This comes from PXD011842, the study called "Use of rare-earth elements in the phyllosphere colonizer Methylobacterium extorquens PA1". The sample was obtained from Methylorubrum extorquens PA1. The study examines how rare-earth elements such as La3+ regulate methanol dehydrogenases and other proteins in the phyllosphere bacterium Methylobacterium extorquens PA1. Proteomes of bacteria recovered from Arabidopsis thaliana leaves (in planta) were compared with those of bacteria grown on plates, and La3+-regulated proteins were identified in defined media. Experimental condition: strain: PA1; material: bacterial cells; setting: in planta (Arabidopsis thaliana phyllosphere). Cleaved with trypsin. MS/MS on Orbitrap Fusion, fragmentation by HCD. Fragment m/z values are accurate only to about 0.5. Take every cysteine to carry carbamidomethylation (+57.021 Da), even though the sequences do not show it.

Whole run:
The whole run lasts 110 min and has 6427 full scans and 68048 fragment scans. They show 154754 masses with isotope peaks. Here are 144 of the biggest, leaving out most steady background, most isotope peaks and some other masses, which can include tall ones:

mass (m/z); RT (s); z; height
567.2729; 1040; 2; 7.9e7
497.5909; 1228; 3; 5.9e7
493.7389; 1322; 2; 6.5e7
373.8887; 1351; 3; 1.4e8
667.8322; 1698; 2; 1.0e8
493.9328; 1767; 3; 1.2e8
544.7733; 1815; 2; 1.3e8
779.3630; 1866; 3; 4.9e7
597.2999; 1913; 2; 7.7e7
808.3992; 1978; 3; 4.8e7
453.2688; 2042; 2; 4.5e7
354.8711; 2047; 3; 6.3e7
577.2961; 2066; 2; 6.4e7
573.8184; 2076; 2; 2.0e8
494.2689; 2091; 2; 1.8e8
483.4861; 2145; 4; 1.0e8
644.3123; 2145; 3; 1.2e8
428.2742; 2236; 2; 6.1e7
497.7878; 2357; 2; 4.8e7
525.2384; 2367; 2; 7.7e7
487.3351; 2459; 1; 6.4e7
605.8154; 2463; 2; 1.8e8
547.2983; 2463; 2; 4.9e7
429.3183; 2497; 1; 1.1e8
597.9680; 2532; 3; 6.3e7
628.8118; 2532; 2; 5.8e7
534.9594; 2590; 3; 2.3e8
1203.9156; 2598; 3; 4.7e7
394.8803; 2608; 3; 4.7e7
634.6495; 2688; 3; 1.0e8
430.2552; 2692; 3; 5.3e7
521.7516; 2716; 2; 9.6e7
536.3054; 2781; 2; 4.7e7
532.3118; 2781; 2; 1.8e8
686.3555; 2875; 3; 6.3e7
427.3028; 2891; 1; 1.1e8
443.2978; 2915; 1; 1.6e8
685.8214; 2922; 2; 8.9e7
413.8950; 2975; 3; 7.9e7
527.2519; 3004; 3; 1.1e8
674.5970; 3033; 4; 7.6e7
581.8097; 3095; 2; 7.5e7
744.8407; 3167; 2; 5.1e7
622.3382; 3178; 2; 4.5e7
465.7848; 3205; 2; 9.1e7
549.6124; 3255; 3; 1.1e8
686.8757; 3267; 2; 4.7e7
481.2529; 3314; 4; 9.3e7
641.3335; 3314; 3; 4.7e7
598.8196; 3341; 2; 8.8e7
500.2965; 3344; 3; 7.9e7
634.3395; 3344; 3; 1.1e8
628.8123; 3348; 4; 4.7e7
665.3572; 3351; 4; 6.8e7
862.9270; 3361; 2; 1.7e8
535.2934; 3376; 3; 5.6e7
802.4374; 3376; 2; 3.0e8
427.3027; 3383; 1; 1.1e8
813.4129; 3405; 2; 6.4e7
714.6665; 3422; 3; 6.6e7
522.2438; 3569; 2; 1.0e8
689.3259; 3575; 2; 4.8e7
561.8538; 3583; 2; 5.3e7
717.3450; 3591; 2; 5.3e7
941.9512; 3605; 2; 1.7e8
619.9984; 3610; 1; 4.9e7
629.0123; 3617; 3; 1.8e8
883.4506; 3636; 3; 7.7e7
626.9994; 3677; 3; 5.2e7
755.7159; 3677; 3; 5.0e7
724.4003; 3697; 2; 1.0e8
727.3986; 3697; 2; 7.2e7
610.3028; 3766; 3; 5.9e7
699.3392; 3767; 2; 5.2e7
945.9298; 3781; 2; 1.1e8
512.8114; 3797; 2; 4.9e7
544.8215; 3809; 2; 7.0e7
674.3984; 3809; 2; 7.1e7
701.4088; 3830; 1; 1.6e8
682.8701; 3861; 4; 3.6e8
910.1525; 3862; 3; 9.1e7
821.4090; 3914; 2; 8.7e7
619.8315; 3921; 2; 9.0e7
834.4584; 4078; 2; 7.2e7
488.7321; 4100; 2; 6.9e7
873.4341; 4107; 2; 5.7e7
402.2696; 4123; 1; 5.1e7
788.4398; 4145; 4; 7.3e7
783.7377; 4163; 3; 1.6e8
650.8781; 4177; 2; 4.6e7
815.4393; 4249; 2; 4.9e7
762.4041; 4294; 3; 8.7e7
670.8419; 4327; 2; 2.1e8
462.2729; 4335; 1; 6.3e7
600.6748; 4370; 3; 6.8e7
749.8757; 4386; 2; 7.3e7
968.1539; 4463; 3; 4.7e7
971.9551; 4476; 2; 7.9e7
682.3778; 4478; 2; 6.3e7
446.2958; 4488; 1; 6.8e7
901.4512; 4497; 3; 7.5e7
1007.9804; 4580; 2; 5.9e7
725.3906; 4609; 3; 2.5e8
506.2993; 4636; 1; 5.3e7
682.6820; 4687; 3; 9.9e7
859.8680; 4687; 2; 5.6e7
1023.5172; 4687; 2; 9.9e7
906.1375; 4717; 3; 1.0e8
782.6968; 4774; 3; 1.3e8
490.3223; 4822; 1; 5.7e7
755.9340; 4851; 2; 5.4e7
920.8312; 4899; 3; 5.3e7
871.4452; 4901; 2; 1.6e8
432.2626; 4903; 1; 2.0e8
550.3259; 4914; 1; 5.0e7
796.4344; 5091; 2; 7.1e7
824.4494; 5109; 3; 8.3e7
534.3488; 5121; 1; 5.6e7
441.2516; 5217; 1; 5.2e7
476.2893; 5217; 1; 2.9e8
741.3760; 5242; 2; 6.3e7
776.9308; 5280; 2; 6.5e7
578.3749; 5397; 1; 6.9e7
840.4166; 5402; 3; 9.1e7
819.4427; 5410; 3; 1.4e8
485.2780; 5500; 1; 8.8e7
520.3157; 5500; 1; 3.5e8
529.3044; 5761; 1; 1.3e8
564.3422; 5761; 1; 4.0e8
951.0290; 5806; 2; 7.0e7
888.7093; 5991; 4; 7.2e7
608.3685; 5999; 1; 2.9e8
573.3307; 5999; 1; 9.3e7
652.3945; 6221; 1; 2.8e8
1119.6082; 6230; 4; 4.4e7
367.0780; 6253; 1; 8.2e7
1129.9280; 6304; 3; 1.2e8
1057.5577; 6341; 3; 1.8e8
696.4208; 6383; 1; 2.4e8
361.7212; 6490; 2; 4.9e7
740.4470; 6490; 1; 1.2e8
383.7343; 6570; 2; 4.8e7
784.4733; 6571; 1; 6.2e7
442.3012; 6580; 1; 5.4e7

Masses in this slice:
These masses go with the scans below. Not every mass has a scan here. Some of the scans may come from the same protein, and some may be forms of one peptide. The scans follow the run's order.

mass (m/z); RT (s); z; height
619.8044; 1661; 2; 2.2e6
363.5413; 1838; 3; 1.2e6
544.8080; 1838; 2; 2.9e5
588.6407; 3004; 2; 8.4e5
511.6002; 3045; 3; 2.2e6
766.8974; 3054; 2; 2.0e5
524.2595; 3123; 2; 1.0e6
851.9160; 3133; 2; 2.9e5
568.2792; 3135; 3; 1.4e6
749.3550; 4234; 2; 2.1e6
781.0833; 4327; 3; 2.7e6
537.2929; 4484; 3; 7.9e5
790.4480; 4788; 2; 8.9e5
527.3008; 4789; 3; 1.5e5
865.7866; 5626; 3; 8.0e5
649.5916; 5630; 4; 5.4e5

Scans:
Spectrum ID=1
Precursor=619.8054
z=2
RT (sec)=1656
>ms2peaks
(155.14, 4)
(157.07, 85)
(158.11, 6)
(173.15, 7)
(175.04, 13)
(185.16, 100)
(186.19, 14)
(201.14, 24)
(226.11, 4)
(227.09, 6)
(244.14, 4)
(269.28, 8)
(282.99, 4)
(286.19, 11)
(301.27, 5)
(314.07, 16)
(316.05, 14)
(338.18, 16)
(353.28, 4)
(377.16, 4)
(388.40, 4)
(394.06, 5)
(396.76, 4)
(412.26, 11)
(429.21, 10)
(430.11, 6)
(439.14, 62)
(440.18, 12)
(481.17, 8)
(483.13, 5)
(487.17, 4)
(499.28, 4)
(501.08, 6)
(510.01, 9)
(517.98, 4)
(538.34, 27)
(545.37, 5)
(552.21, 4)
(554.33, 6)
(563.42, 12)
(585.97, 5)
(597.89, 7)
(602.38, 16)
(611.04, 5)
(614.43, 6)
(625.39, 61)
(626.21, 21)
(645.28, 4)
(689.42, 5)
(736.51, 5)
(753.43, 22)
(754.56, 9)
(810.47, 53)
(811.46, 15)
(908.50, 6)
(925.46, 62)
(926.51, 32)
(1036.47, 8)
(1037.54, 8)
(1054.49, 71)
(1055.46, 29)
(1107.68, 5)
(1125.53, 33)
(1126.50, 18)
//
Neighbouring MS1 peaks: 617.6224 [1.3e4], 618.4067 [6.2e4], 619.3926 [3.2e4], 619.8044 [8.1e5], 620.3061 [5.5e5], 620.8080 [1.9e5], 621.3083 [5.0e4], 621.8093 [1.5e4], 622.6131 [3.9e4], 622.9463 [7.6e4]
Ions assigned:
157.07 a2
175.04 y1
185.16 b2
286.19 a3
314.07 b3
338.18 y2
377.16 y6²⁺
429.21 b4
439.14 y3
440.18 y3+i
538.34 y4
563.42 y10²⁺
614.43 b6
625.39 y5
626.21 y5+i
753.43 y6
754.56 y6+i
810.47 y7
811.46 y7+i
908.50 y8-NH3
925.46 y8
926.51 y8+i
1036.47 y9-H2O or a10
1054.49 y9
1055.46 y9+i
1125.53 y10
1126.50 y10+i
Candidates:
1) IAEDGQSVTYR (confidence 50%)
2) LAEDGQSVTYR (confidence 50%)
The I/L forms fit the peaks equally well.
Protein: Solute-binding protein family 5 domain-containing protein (BK022_12295, A0A1S1P5A6, Methylorubrum extorquens)

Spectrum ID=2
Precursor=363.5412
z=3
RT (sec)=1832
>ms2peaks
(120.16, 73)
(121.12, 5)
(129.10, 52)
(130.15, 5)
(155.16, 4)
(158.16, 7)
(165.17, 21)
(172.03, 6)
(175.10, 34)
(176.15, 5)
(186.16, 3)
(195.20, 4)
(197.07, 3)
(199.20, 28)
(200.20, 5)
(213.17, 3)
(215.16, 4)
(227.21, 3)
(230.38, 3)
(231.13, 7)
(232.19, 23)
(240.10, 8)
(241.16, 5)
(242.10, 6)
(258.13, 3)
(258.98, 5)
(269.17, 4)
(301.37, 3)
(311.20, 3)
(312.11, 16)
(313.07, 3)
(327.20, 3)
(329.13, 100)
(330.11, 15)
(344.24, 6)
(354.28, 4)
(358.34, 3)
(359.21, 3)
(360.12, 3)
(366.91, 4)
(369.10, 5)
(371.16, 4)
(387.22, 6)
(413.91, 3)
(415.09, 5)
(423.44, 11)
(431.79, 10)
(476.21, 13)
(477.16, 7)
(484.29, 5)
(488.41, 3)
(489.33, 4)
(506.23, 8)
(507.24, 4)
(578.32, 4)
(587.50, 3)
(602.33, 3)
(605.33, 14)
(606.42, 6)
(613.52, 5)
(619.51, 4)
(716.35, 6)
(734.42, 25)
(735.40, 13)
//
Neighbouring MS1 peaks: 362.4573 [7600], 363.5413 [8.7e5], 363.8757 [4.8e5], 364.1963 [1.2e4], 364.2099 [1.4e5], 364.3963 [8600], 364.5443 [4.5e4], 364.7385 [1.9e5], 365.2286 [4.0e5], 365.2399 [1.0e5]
Ions assigned:
120.16 immonium F
165.17 y3²⁺
175.10 y1
199.20 a2
215.16 y2-NH3
227.21 b2
232.19 y2
311.20 y3-H2O
312.11 y3-NH3
329.13 y3
431.79 y7²⁺
476.21 y4
484.29 b4
605.33 y5
606.42 y5+i
734.42 y6
735.40 y6+i
Candidates:
1) LIKEEFPGR (confidence 99%)
Protein: Solute-binding protein family 5 domain-containing protein (BK022_12295, A0A1S1P5A6, Methylorubrum extorquens)

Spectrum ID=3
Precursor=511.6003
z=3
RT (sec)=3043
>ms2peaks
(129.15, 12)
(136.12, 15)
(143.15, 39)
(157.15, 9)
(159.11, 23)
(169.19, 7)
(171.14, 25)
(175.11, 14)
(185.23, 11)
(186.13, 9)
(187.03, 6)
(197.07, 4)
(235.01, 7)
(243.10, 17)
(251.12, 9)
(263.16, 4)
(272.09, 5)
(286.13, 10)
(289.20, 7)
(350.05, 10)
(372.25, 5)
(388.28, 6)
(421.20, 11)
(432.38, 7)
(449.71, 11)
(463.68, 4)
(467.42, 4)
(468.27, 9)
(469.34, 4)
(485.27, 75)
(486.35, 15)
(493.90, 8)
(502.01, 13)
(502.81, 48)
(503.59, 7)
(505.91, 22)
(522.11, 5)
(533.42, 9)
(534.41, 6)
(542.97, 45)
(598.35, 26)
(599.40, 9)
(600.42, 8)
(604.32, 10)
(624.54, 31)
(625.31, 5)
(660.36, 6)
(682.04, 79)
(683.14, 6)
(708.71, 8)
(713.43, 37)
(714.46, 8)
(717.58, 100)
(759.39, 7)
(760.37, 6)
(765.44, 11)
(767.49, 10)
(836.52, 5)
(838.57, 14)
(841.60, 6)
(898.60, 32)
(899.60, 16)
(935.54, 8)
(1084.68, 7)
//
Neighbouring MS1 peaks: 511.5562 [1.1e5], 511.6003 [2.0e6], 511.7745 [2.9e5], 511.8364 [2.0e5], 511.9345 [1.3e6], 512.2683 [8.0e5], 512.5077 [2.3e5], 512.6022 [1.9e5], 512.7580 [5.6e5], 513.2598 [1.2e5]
Ions assigned:
136.12 immonium Y
143.15 a2
157.15 y1-H2O
159.11 immonium W
171.14 b2
175.11 y1
243.10 y4²⁺
272.09 y2-NH3
286.13 b3
289.20 y2
388.28 y3
421.20 y7²⁺ or a4
449.71 y8²⁺
468.27 b8²⁺ or y4-NH3
485.27 y4
486.35 y4+i
505.91 precursor-H2O³⁺
542.97 y9²⁺
598.35 y5
599.40 y5+i
624.54 y10²⁺
682.04 y11²⁺
713.43 y6
714.46 y6+i
717.58 y12²⁺
841.60 y7
898.60 y8
899.60 y8+i
935.54 b8
1084.68 y9
Candidates:
1) VADYWGKDLPVNR (confidence 99%)
Protein: Solute-binding protein family 5 domain-containing protein (BK022_12295, A0A1S1P5A6, Methylorubrum extorquens)

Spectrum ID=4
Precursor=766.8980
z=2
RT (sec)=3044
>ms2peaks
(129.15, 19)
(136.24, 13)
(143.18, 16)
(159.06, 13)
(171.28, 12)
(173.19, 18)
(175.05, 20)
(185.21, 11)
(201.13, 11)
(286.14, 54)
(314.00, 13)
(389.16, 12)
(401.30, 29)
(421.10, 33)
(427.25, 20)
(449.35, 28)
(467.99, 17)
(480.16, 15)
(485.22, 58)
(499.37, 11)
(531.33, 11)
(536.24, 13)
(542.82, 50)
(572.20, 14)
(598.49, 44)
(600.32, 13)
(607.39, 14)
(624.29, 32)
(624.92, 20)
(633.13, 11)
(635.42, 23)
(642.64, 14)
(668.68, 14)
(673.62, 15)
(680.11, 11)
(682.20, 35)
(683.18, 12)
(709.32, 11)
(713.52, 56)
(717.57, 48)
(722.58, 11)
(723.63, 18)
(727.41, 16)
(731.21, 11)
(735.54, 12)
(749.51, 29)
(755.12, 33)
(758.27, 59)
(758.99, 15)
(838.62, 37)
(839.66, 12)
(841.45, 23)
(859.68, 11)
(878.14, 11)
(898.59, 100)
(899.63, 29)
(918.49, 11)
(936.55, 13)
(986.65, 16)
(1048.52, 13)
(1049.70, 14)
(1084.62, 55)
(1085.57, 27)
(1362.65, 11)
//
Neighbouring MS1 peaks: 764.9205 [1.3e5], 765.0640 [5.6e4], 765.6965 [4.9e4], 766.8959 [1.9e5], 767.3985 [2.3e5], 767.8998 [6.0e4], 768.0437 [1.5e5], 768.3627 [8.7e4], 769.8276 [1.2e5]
The same neutral mass as scan 3, at another charge and at about the same time. The peaks in common include that scan's y6, y7, y8, y9, y9²⁺, y10²⁺, y11²⁺ and y12²⁺.
Ions assigned:
136.24 immonium Y
143.18 a2
159.06 immonium W
171.28 b2
175.05 y1
286.14 b3
449.35 b4
485.22 y4
542.82 y9²⁺
598.49 y5
607.39 a5
624.29 y10²⁺
635.42 b5
680.11 b12²⁺
682.20 y11²⁺
713.52 y6
717.57 y12²⁺
758.27 precursor-H2O²⁺
841.45 y7
898.59 y8
899.63 y8+i
918.49 b8-NH3
1048.52 b9
1084.62 y9
1085.57 y9+i
1362.65 y11
Candidates:
1) VADYWGKDLPVNR (confidence 99%)
Protein: Solute-binding protein family 5 domain-containing protein (BK022_12295, A0A1S1P5A6, Methylorubrum extorquens)

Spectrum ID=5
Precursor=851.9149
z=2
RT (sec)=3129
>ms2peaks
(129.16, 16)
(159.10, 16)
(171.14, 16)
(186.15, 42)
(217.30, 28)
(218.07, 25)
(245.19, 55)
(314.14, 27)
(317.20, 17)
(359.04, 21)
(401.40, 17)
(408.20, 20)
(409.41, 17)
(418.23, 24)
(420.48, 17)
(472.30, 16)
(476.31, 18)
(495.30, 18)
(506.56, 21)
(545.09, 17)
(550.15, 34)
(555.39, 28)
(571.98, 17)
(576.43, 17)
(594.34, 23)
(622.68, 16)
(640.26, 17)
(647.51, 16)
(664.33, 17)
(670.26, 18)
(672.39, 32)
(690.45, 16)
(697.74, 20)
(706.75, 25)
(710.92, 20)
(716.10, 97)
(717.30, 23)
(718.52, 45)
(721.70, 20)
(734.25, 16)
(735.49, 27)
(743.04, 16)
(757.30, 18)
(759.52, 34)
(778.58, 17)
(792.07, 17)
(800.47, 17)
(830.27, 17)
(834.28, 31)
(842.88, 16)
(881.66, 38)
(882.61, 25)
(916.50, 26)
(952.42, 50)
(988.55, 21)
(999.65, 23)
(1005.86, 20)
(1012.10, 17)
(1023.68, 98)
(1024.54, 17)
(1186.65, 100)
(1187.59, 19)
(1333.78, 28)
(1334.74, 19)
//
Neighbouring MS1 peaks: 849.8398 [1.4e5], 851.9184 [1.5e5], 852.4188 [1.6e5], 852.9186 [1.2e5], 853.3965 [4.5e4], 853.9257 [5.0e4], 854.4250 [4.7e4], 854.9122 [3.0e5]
Ions assigned:
129.16 y1-H2O
186.15 b2
245.19 a3
317.20 y3
418.23 y4
555.39 y5
716.10 y12²⁺
718.52 y6
759.52 y13²⁺
842.88 precursor-H2O²⁺
881.66 y7
882.61 y7+i
952.42 y8
1023.68 y9
1024.54 y9+i
1186.65 y10
1187.59 y10+i
1333.78 y11
1334.74 y11+i
Candidates:
1) ANSPFYAAYYHTVAK (confidence 99%)
Protein: Solute-binding protein family 5 domain-containing protein (BK022_12295, A0A1S1P5A6, Methylorubrum extorquens)

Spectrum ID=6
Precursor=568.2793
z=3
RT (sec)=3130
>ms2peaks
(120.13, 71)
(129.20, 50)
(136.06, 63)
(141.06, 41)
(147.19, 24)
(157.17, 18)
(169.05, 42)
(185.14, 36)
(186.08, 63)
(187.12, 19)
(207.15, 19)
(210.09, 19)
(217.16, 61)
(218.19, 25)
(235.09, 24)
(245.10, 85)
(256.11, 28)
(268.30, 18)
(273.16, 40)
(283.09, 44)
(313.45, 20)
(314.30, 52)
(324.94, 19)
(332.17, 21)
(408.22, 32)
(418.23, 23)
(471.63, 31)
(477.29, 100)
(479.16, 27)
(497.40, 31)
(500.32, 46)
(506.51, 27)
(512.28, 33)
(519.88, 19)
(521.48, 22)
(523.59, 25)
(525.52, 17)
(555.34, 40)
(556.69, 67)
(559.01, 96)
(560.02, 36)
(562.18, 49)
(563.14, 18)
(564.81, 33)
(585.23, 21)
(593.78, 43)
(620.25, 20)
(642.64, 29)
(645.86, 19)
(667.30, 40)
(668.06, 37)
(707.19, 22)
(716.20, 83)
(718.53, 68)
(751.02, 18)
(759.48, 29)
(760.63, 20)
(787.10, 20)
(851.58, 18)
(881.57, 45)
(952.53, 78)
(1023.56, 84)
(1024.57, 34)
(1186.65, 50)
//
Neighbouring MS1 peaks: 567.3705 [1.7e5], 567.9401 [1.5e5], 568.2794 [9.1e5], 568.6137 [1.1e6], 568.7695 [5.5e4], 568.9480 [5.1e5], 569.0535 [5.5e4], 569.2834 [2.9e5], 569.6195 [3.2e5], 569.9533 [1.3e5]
The same neutral mass as scan 5, in a different charge state and at about the same time. Shared peaks include that scan's y5, y6, y7, y8, y9, y10, y12²⁺ and y13²⁺.
Ions assigned:
120.13 immonium F
129.20 y1-H2O
136.06 immonium Y
147.19 y1
169.05 b2-NH3
186.08 b2
218.19 y2
245.10 a3
256.11 b3-NH3
273.16 b3
418.23 y4
512.28 y9²⁺
555.34 y5
593.78 y10²⁺
667.30 y11²⁺
716.20 y12²⁺
718.53 y6
759.48 y13²⁺
881.57 y7
952.53 y8
1023.56 y9
1024.57 y9+i
1186.65 y10
Candidates:
1) ANSPFYAAYYHTVAK (confidence 99%)
Protein: Solute-binding protein family 5 domain-containing protein (BK022_12295, A0A1S1P5A6, Methylorubrum extorquens)

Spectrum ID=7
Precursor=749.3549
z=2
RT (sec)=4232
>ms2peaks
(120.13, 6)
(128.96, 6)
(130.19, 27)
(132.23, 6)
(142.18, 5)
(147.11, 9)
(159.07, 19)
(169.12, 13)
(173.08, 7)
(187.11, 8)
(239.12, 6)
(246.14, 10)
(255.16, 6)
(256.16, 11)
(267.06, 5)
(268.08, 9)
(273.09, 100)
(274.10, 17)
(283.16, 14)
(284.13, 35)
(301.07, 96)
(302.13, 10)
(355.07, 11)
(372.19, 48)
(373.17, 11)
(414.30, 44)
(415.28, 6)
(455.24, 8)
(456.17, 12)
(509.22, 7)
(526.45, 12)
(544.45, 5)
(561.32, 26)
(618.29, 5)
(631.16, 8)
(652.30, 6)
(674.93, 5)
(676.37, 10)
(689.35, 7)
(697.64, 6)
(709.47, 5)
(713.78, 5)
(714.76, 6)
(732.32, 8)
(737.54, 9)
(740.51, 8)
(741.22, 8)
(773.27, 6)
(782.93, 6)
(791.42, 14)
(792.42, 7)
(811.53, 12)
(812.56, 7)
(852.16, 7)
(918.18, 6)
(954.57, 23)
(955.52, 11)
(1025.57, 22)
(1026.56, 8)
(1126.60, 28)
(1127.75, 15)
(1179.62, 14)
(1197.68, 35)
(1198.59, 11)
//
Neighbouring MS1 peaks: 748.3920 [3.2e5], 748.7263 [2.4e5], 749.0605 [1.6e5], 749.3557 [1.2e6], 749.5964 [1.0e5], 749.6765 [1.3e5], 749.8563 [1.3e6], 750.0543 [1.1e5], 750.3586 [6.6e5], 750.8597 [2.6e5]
Ions assigned:
120.13 immonium F
130.19 y1-NH3
147.11 y1
159.07 immonium W
246.14 y2
273.09 a2
283.16 b2-H2O
284.13 b2-NH3
301.07 b2
355.07 b3-NH3
372.19 b3
373.17 b3+i
414.30 y4
415.28 y4+i
455.24 b4-H2O
456.17 b4-NH3
561.32 y5
676.37 y6
689.35 b6-H2O
740.51 precursor-H2O²⁺
791.42 y7
792.42 y7+i
954.57 y8
955.52 y8+i
1025.57 y9
1026.56 y9+i
1126.60 y10
1127.75 y10+i
1179.62 y11-H2O
1197.68 y11
1198.59 y11+i
Candidates:
1) NWATAYDDFPAVK (confidence 99%)
Protein: Solute-binding protein family 5 domain-containing protein (BK022_12295, A0A1S1P5A6, Methylorubrum extorquens)

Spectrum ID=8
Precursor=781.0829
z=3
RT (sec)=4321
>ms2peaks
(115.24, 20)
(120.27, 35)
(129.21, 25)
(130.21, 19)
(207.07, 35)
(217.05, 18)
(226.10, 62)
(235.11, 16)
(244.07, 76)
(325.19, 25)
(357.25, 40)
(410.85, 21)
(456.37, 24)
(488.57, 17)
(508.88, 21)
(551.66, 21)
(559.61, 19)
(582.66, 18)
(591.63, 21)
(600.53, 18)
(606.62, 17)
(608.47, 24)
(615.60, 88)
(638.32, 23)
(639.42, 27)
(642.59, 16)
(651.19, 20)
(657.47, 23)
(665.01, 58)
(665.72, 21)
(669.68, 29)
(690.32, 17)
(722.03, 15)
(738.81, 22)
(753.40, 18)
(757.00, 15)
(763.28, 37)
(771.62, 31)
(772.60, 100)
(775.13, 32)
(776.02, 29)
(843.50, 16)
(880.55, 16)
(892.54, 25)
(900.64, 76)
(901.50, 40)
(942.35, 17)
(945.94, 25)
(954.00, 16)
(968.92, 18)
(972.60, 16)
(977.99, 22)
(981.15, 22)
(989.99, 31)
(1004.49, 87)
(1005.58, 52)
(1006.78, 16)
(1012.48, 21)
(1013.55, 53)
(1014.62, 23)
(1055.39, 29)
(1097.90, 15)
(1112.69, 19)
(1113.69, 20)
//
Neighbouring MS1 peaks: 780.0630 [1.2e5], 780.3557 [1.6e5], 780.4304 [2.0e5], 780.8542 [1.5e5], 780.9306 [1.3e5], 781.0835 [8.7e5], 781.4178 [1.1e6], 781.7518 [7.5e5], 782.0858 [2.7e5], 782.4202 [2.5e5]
Ions assigned:
120.27 immonium F
207.07 a2
217.05 b2-H2O
226.10 y2-H2O
235.11 b2
244.07 y2
357.25 y3
456.37 y4
615.60 b11²⁺
665.01 b12²⁺
669.68 y12²⁺
775.13 precursor-H2O³⁺
843.50 y7
900.64 y8
901.50 y8+i
954.00 y17²⁺
989.99 y18²⁺
1004.49 b9
1005.58 b9+i
1013.55 y9
1014.62 y9+i
1097.90 y20²⁺ or b20²⁺
1112.69 y10
Candidates:
1) FSEAGNRELPQVLGQMQVLPK (confidence 99%)
Protein: Solute-binding protein family 5 domain-containing protein (BK022_12295, A0A1S1P5A6, Methylorubrum extorquens)

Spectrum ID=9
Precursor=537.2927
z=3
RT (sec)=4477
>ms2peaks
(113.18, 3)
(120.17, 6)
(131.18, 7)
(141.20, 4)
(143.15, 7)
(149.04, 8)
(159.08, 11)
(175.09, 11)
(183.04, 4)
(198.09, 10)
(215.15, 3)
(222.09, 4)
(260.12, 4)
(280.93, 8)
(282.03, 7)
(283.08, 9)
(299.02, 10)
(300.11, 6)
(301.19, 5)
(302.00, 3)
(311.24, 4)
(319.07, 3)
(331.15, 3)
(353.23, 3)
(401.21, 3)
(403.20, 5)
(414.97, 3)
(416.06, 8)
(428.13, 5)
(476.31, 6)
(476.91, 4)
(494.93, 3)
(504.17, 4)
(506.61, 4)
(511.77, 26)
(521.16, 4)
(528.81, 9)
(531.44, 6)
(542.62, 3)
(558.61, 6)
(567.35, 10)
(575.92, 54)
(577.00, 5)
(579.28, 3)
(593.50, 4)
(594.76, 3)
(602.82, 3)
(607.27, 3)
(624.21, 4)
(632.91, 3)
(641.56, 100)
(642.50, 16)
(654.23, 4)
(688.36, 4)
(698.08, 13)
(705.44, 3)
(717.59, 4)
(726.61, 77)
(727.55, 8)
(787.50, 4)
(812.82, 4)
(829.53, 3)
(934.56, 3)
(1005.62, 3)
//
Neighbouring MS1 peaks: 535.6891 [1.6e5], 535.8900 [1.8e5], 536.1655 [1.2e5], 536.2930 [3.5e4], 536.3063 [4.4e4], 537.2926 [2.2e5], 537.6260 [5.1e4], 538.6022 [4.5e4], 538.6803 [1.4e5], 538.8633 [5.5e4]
Ions assigned:
120.17 immonium F
131.18 a2
159.08 b2
175.09 y1
198.09 b3-H2O
311.24 b4-H2O
331.15 y2
476.31 y7²⁺
511.77 y8²⁺
575.92 y9²⁺
641.56 y10²⁺
698.08 y11²⁺
705.44 y5
726.61 y12²⁺
787.50 y6-NH3
Candidates:
1) GTGIMQAFVFNLRR (confidence 99%)
Protein: Solute-binding protein family 5 domain-containing protein (BK022_12295, A0A1S1P5A6, Methylorubrum extorquens)

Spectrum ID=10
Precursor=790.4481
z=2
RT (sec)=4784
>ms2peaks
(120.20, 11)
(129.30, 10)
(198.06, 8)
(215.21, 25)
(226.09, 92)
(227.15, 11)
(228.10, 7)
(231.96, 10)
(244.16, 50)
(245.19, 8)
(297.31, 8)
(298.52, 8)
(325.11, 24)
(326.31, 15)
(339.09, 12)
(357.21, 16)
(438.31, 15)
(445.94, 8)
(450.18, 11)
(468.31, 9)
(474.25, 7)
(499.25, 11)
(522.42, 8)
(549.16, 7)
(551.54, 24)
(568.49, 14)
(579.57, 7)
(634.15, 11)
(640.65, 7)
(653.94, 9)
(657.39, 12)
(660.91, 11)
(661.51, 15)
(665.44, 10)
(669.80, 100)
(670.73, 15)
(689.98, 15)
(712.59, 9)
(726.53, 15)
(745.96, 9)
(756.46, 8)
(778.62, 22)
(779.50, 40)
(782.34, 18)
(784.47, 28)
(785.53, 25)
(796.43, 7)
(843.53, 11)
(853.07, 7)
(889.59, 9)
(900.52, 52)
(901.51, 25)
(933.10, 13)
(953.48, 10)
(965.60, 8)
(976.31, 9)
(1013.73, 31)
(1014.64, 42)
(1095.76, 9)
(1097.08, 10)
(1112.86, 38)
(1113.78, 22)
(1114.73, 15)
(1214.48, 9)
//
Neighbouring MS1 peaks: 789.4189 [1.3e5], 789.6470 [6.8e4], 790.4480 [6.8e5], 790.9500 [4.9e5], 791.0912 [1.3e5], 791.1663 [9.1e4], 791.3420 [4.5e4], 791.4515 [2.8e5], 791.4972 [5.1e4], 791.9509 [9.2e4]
Compared with scan 8, the neutral mass is about 761.35 Da lighter. Recurring here: scan 8's y2, y3, y7, y8, y9, y10 and y12²⁺.
Ions assigned:
215.21 a2
226.09 y2-H2O
244.16 y2
357.21 y3
438.31 y4-H2O
450.18 b4-H2O
468.31 b4
549.16 b5-H2O
669.80 y12²⁺
843.53 y7
900.52 y8
901.51 y8+i
1013.73 y9
1112.86 y10
1113.78 y10+i
Candidates:
1) ELPQVLGQMQVLPK (confidence 99%)
Protein: Solute-binding protein family 5 domain-containing protein (BK022_12295, A0A1S1P5A6, Methylorubrum extorquens)

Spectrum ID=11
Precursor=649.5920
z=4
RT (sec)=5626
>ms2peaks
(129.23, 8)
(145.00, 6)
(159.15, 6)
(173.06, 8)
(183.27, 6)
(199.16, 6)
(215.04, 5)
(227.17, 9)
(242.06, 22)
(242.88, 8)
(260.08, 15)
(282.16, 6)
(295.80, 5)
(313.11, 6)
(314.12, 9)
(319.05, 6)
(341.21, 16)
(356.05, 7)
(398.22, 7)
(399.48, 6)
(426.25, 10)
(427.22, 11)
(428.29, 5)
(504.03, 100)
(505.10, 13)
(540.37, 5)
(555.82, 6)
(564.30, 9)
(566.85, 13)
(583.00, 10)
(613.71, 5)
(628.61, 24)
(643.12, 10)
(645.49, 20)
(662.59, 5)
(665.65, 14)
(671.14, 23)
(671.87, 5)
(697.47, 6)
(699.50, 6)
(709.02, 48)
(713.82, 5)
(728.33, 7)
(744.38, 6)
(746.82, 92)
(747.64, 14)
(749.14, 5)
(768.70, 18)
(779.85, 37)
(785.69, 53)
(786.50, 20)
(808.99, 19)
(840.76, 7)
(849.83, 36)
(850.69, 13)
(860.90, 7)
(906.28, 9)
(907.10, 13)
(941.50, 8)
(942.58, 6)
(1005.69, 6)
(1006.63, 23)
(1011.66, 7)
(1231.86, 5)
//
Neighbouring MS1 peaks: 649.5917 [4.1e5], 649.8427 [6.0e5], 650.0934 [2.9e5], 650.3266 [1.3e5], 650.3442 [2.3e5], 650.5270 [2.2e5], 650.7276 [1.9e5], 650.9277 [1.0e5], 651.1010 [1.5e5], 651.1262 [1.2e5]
Ions assigned:
145.00 a2
173.06 b2
242.06 b3-H2O
260.08 b3
341.21 b4-H2O or y3-H2O
504.03 y8²⁺
566.85 y14³⁺
643.12 y10²⁺
645.49 precursor-H2O⁴⁺
671.14 y17³⁺
699.50 y11²⁺
709.02 y18³⁺
746.82 y19³⁺ or b20³⁺
779.85 y20³⁺
785.69 y13²⁺
849.83 y14²⁺
906.28 y15²⁺
941.50 y16²⁺
1006.63 y8
1231.86 y22-H2O²⁺
Candidates:
1) DGSVLLEALKGDLYDFRTENIAR (confidence 99%)
Protein: Solute-binding protein family 5 domain-containing protein (BK022_12295, A0A1S1P5A6, Methylorubrum extorquens)

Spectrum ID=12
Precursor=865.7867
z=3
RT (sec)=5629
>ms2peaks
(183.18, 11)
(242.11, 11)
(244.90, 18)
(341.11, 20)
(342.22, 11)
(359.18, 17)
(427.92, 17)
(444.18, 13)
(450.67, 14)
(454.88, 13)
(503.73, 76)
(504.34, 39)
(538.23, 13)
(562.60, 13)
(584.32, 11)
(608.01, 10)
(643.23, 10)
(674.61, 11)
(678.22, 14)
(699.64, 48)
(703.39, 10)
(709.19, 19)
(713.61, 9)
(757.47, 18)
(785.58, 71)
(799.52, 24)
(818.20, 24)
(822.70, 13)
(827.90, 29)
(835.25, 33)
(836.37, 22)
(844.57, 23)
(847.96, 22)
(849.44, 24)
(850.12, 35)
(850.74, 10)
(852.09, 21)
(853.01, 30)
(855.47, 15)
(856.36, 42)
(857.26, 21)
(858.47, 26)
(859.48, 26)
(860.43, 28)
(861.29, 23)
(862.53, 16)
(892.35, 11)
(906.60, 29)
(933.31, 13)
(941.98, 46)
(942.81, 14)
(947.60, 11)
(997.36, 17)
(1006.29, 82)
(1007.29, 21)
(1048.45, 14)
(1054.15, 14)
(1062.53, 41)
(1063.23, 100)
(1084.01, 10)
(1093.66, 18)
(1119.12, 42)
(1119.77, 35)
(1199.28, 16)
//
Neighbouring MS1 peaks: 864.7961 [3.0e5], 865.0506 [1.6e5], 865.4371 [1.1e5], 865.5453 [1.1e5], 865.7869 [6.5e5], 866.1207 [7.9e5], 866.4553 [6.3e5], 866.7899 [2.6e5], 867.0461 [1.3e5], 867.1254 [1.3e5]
Same neutral mass as scan 11, in a different charge state and at about the same time. Shared peaks include scan 11's y8²⁺, y11²⁺, y13²⁺, y14²⁺ and y16²⁺.
Ions assigned:
242.11 b3-H2O
341.11 b4-H2O or y3-H2O
359.18 y3 or b4
503.73 y8²⁺
584.32 y5-H2O
699.64 y11²⁺
703.39 y6
785.58 y13²⁺
849.44 y14²⁺
859.48 y7
941.98 y16²⁺
1006.29 y17²⁺
1062.53 y18²⁺ or b19²⁺
1119.12 y19²⁺ or b20²⁺
Candidates:
1) DGSVLLEALKGDLYDFRTENIAR (confidence 99%)
Protein: Solute-binding protein family 5 domain-containing protein (BK022_12295, A0A1S1P5A6, Methylorubrum extorquens)

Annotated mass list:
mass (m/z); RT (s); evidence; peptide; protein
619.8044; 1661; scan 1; IAEDGQSVTYR (I or L uncertain); Solute-binding protein family 5 domain-containing protein (A0A1S1P5A6)
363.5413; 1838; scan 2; LIKEEFPGR; Solute-binding protein family 5 domain-containing protein (A0A1S1P5A6)
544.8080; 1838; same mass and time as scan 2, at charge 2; LIKEEFPGR; Solute-binding protein family 5 domain-containing protein (A0A1S1P5A6)
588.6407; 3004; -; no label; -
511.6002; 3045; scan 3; VADYWGKDLPVNR; Solute-binding protein family 5 domain-containing protein (A0A1S1P5A6)
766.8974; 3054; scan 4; VADYWGKDLPVNR; Solute-binding protein family 5 domain-containing protein (A0A1S1P5A6)
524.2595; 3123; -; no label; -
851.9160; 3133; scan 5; ANSPFYAAYYHTVAK; Solute-binding protein family 5 domain-containing protein (A0A1S1P5A6)
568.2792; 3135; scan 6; ANSPFYAAYYHTVAK; Solute-binding protein family 5 domain-containing protein (A0A1S1P5A6)
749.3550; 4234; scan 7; NWATAYDDFPAVK; Solute-binding protein family 5 domain-containing protein (A0A1S1P5A6)
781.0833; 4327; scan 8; FSEAGNRELPQVLGQMQVLPK; Solute-binding protein family 5 domain-containing protein (A0A1S1P5A6)
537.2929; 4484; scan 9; GTGIMQAFVFNLRR; Solute-binding protein family 5 domain-containing protein (A0A1S1P5A6)
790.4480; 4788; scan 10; ELPQVLGQMQVLPK; Solute-binding protein family 5 domain-containing protein (A0A1S1P5A6)
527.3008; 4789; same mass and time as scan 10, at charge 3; ELPQVLGQMQVLPK; Solute-binding protein family 5 domain-containing protein (A0A1S1P5A6)
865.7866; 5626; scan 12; DGSVLLEALKGDLYDFRTENIAR; Solute-binding protein family 5 domain-containing protein (A0A1S1P5A6)
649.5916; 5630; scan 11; DGSVLLEALKGDLYDFRTENIAR; Solute-binding protein family 5 domain-containing protein (A0A1S1P5A6)

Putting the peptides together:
- Scans 1, 2, 3, 4, 5, 6, 7, 8, 9, 10, 11 and 12: 9 peptides of Solute-binding protein family 5 domain-containing protein (BK022_12295, A0A1S1P5A6, Methylorubrum extorquens). These scans cover residues 133-143, 170-184, 197-217, 262-274, 289-324 and 328-350 of its 637 residues.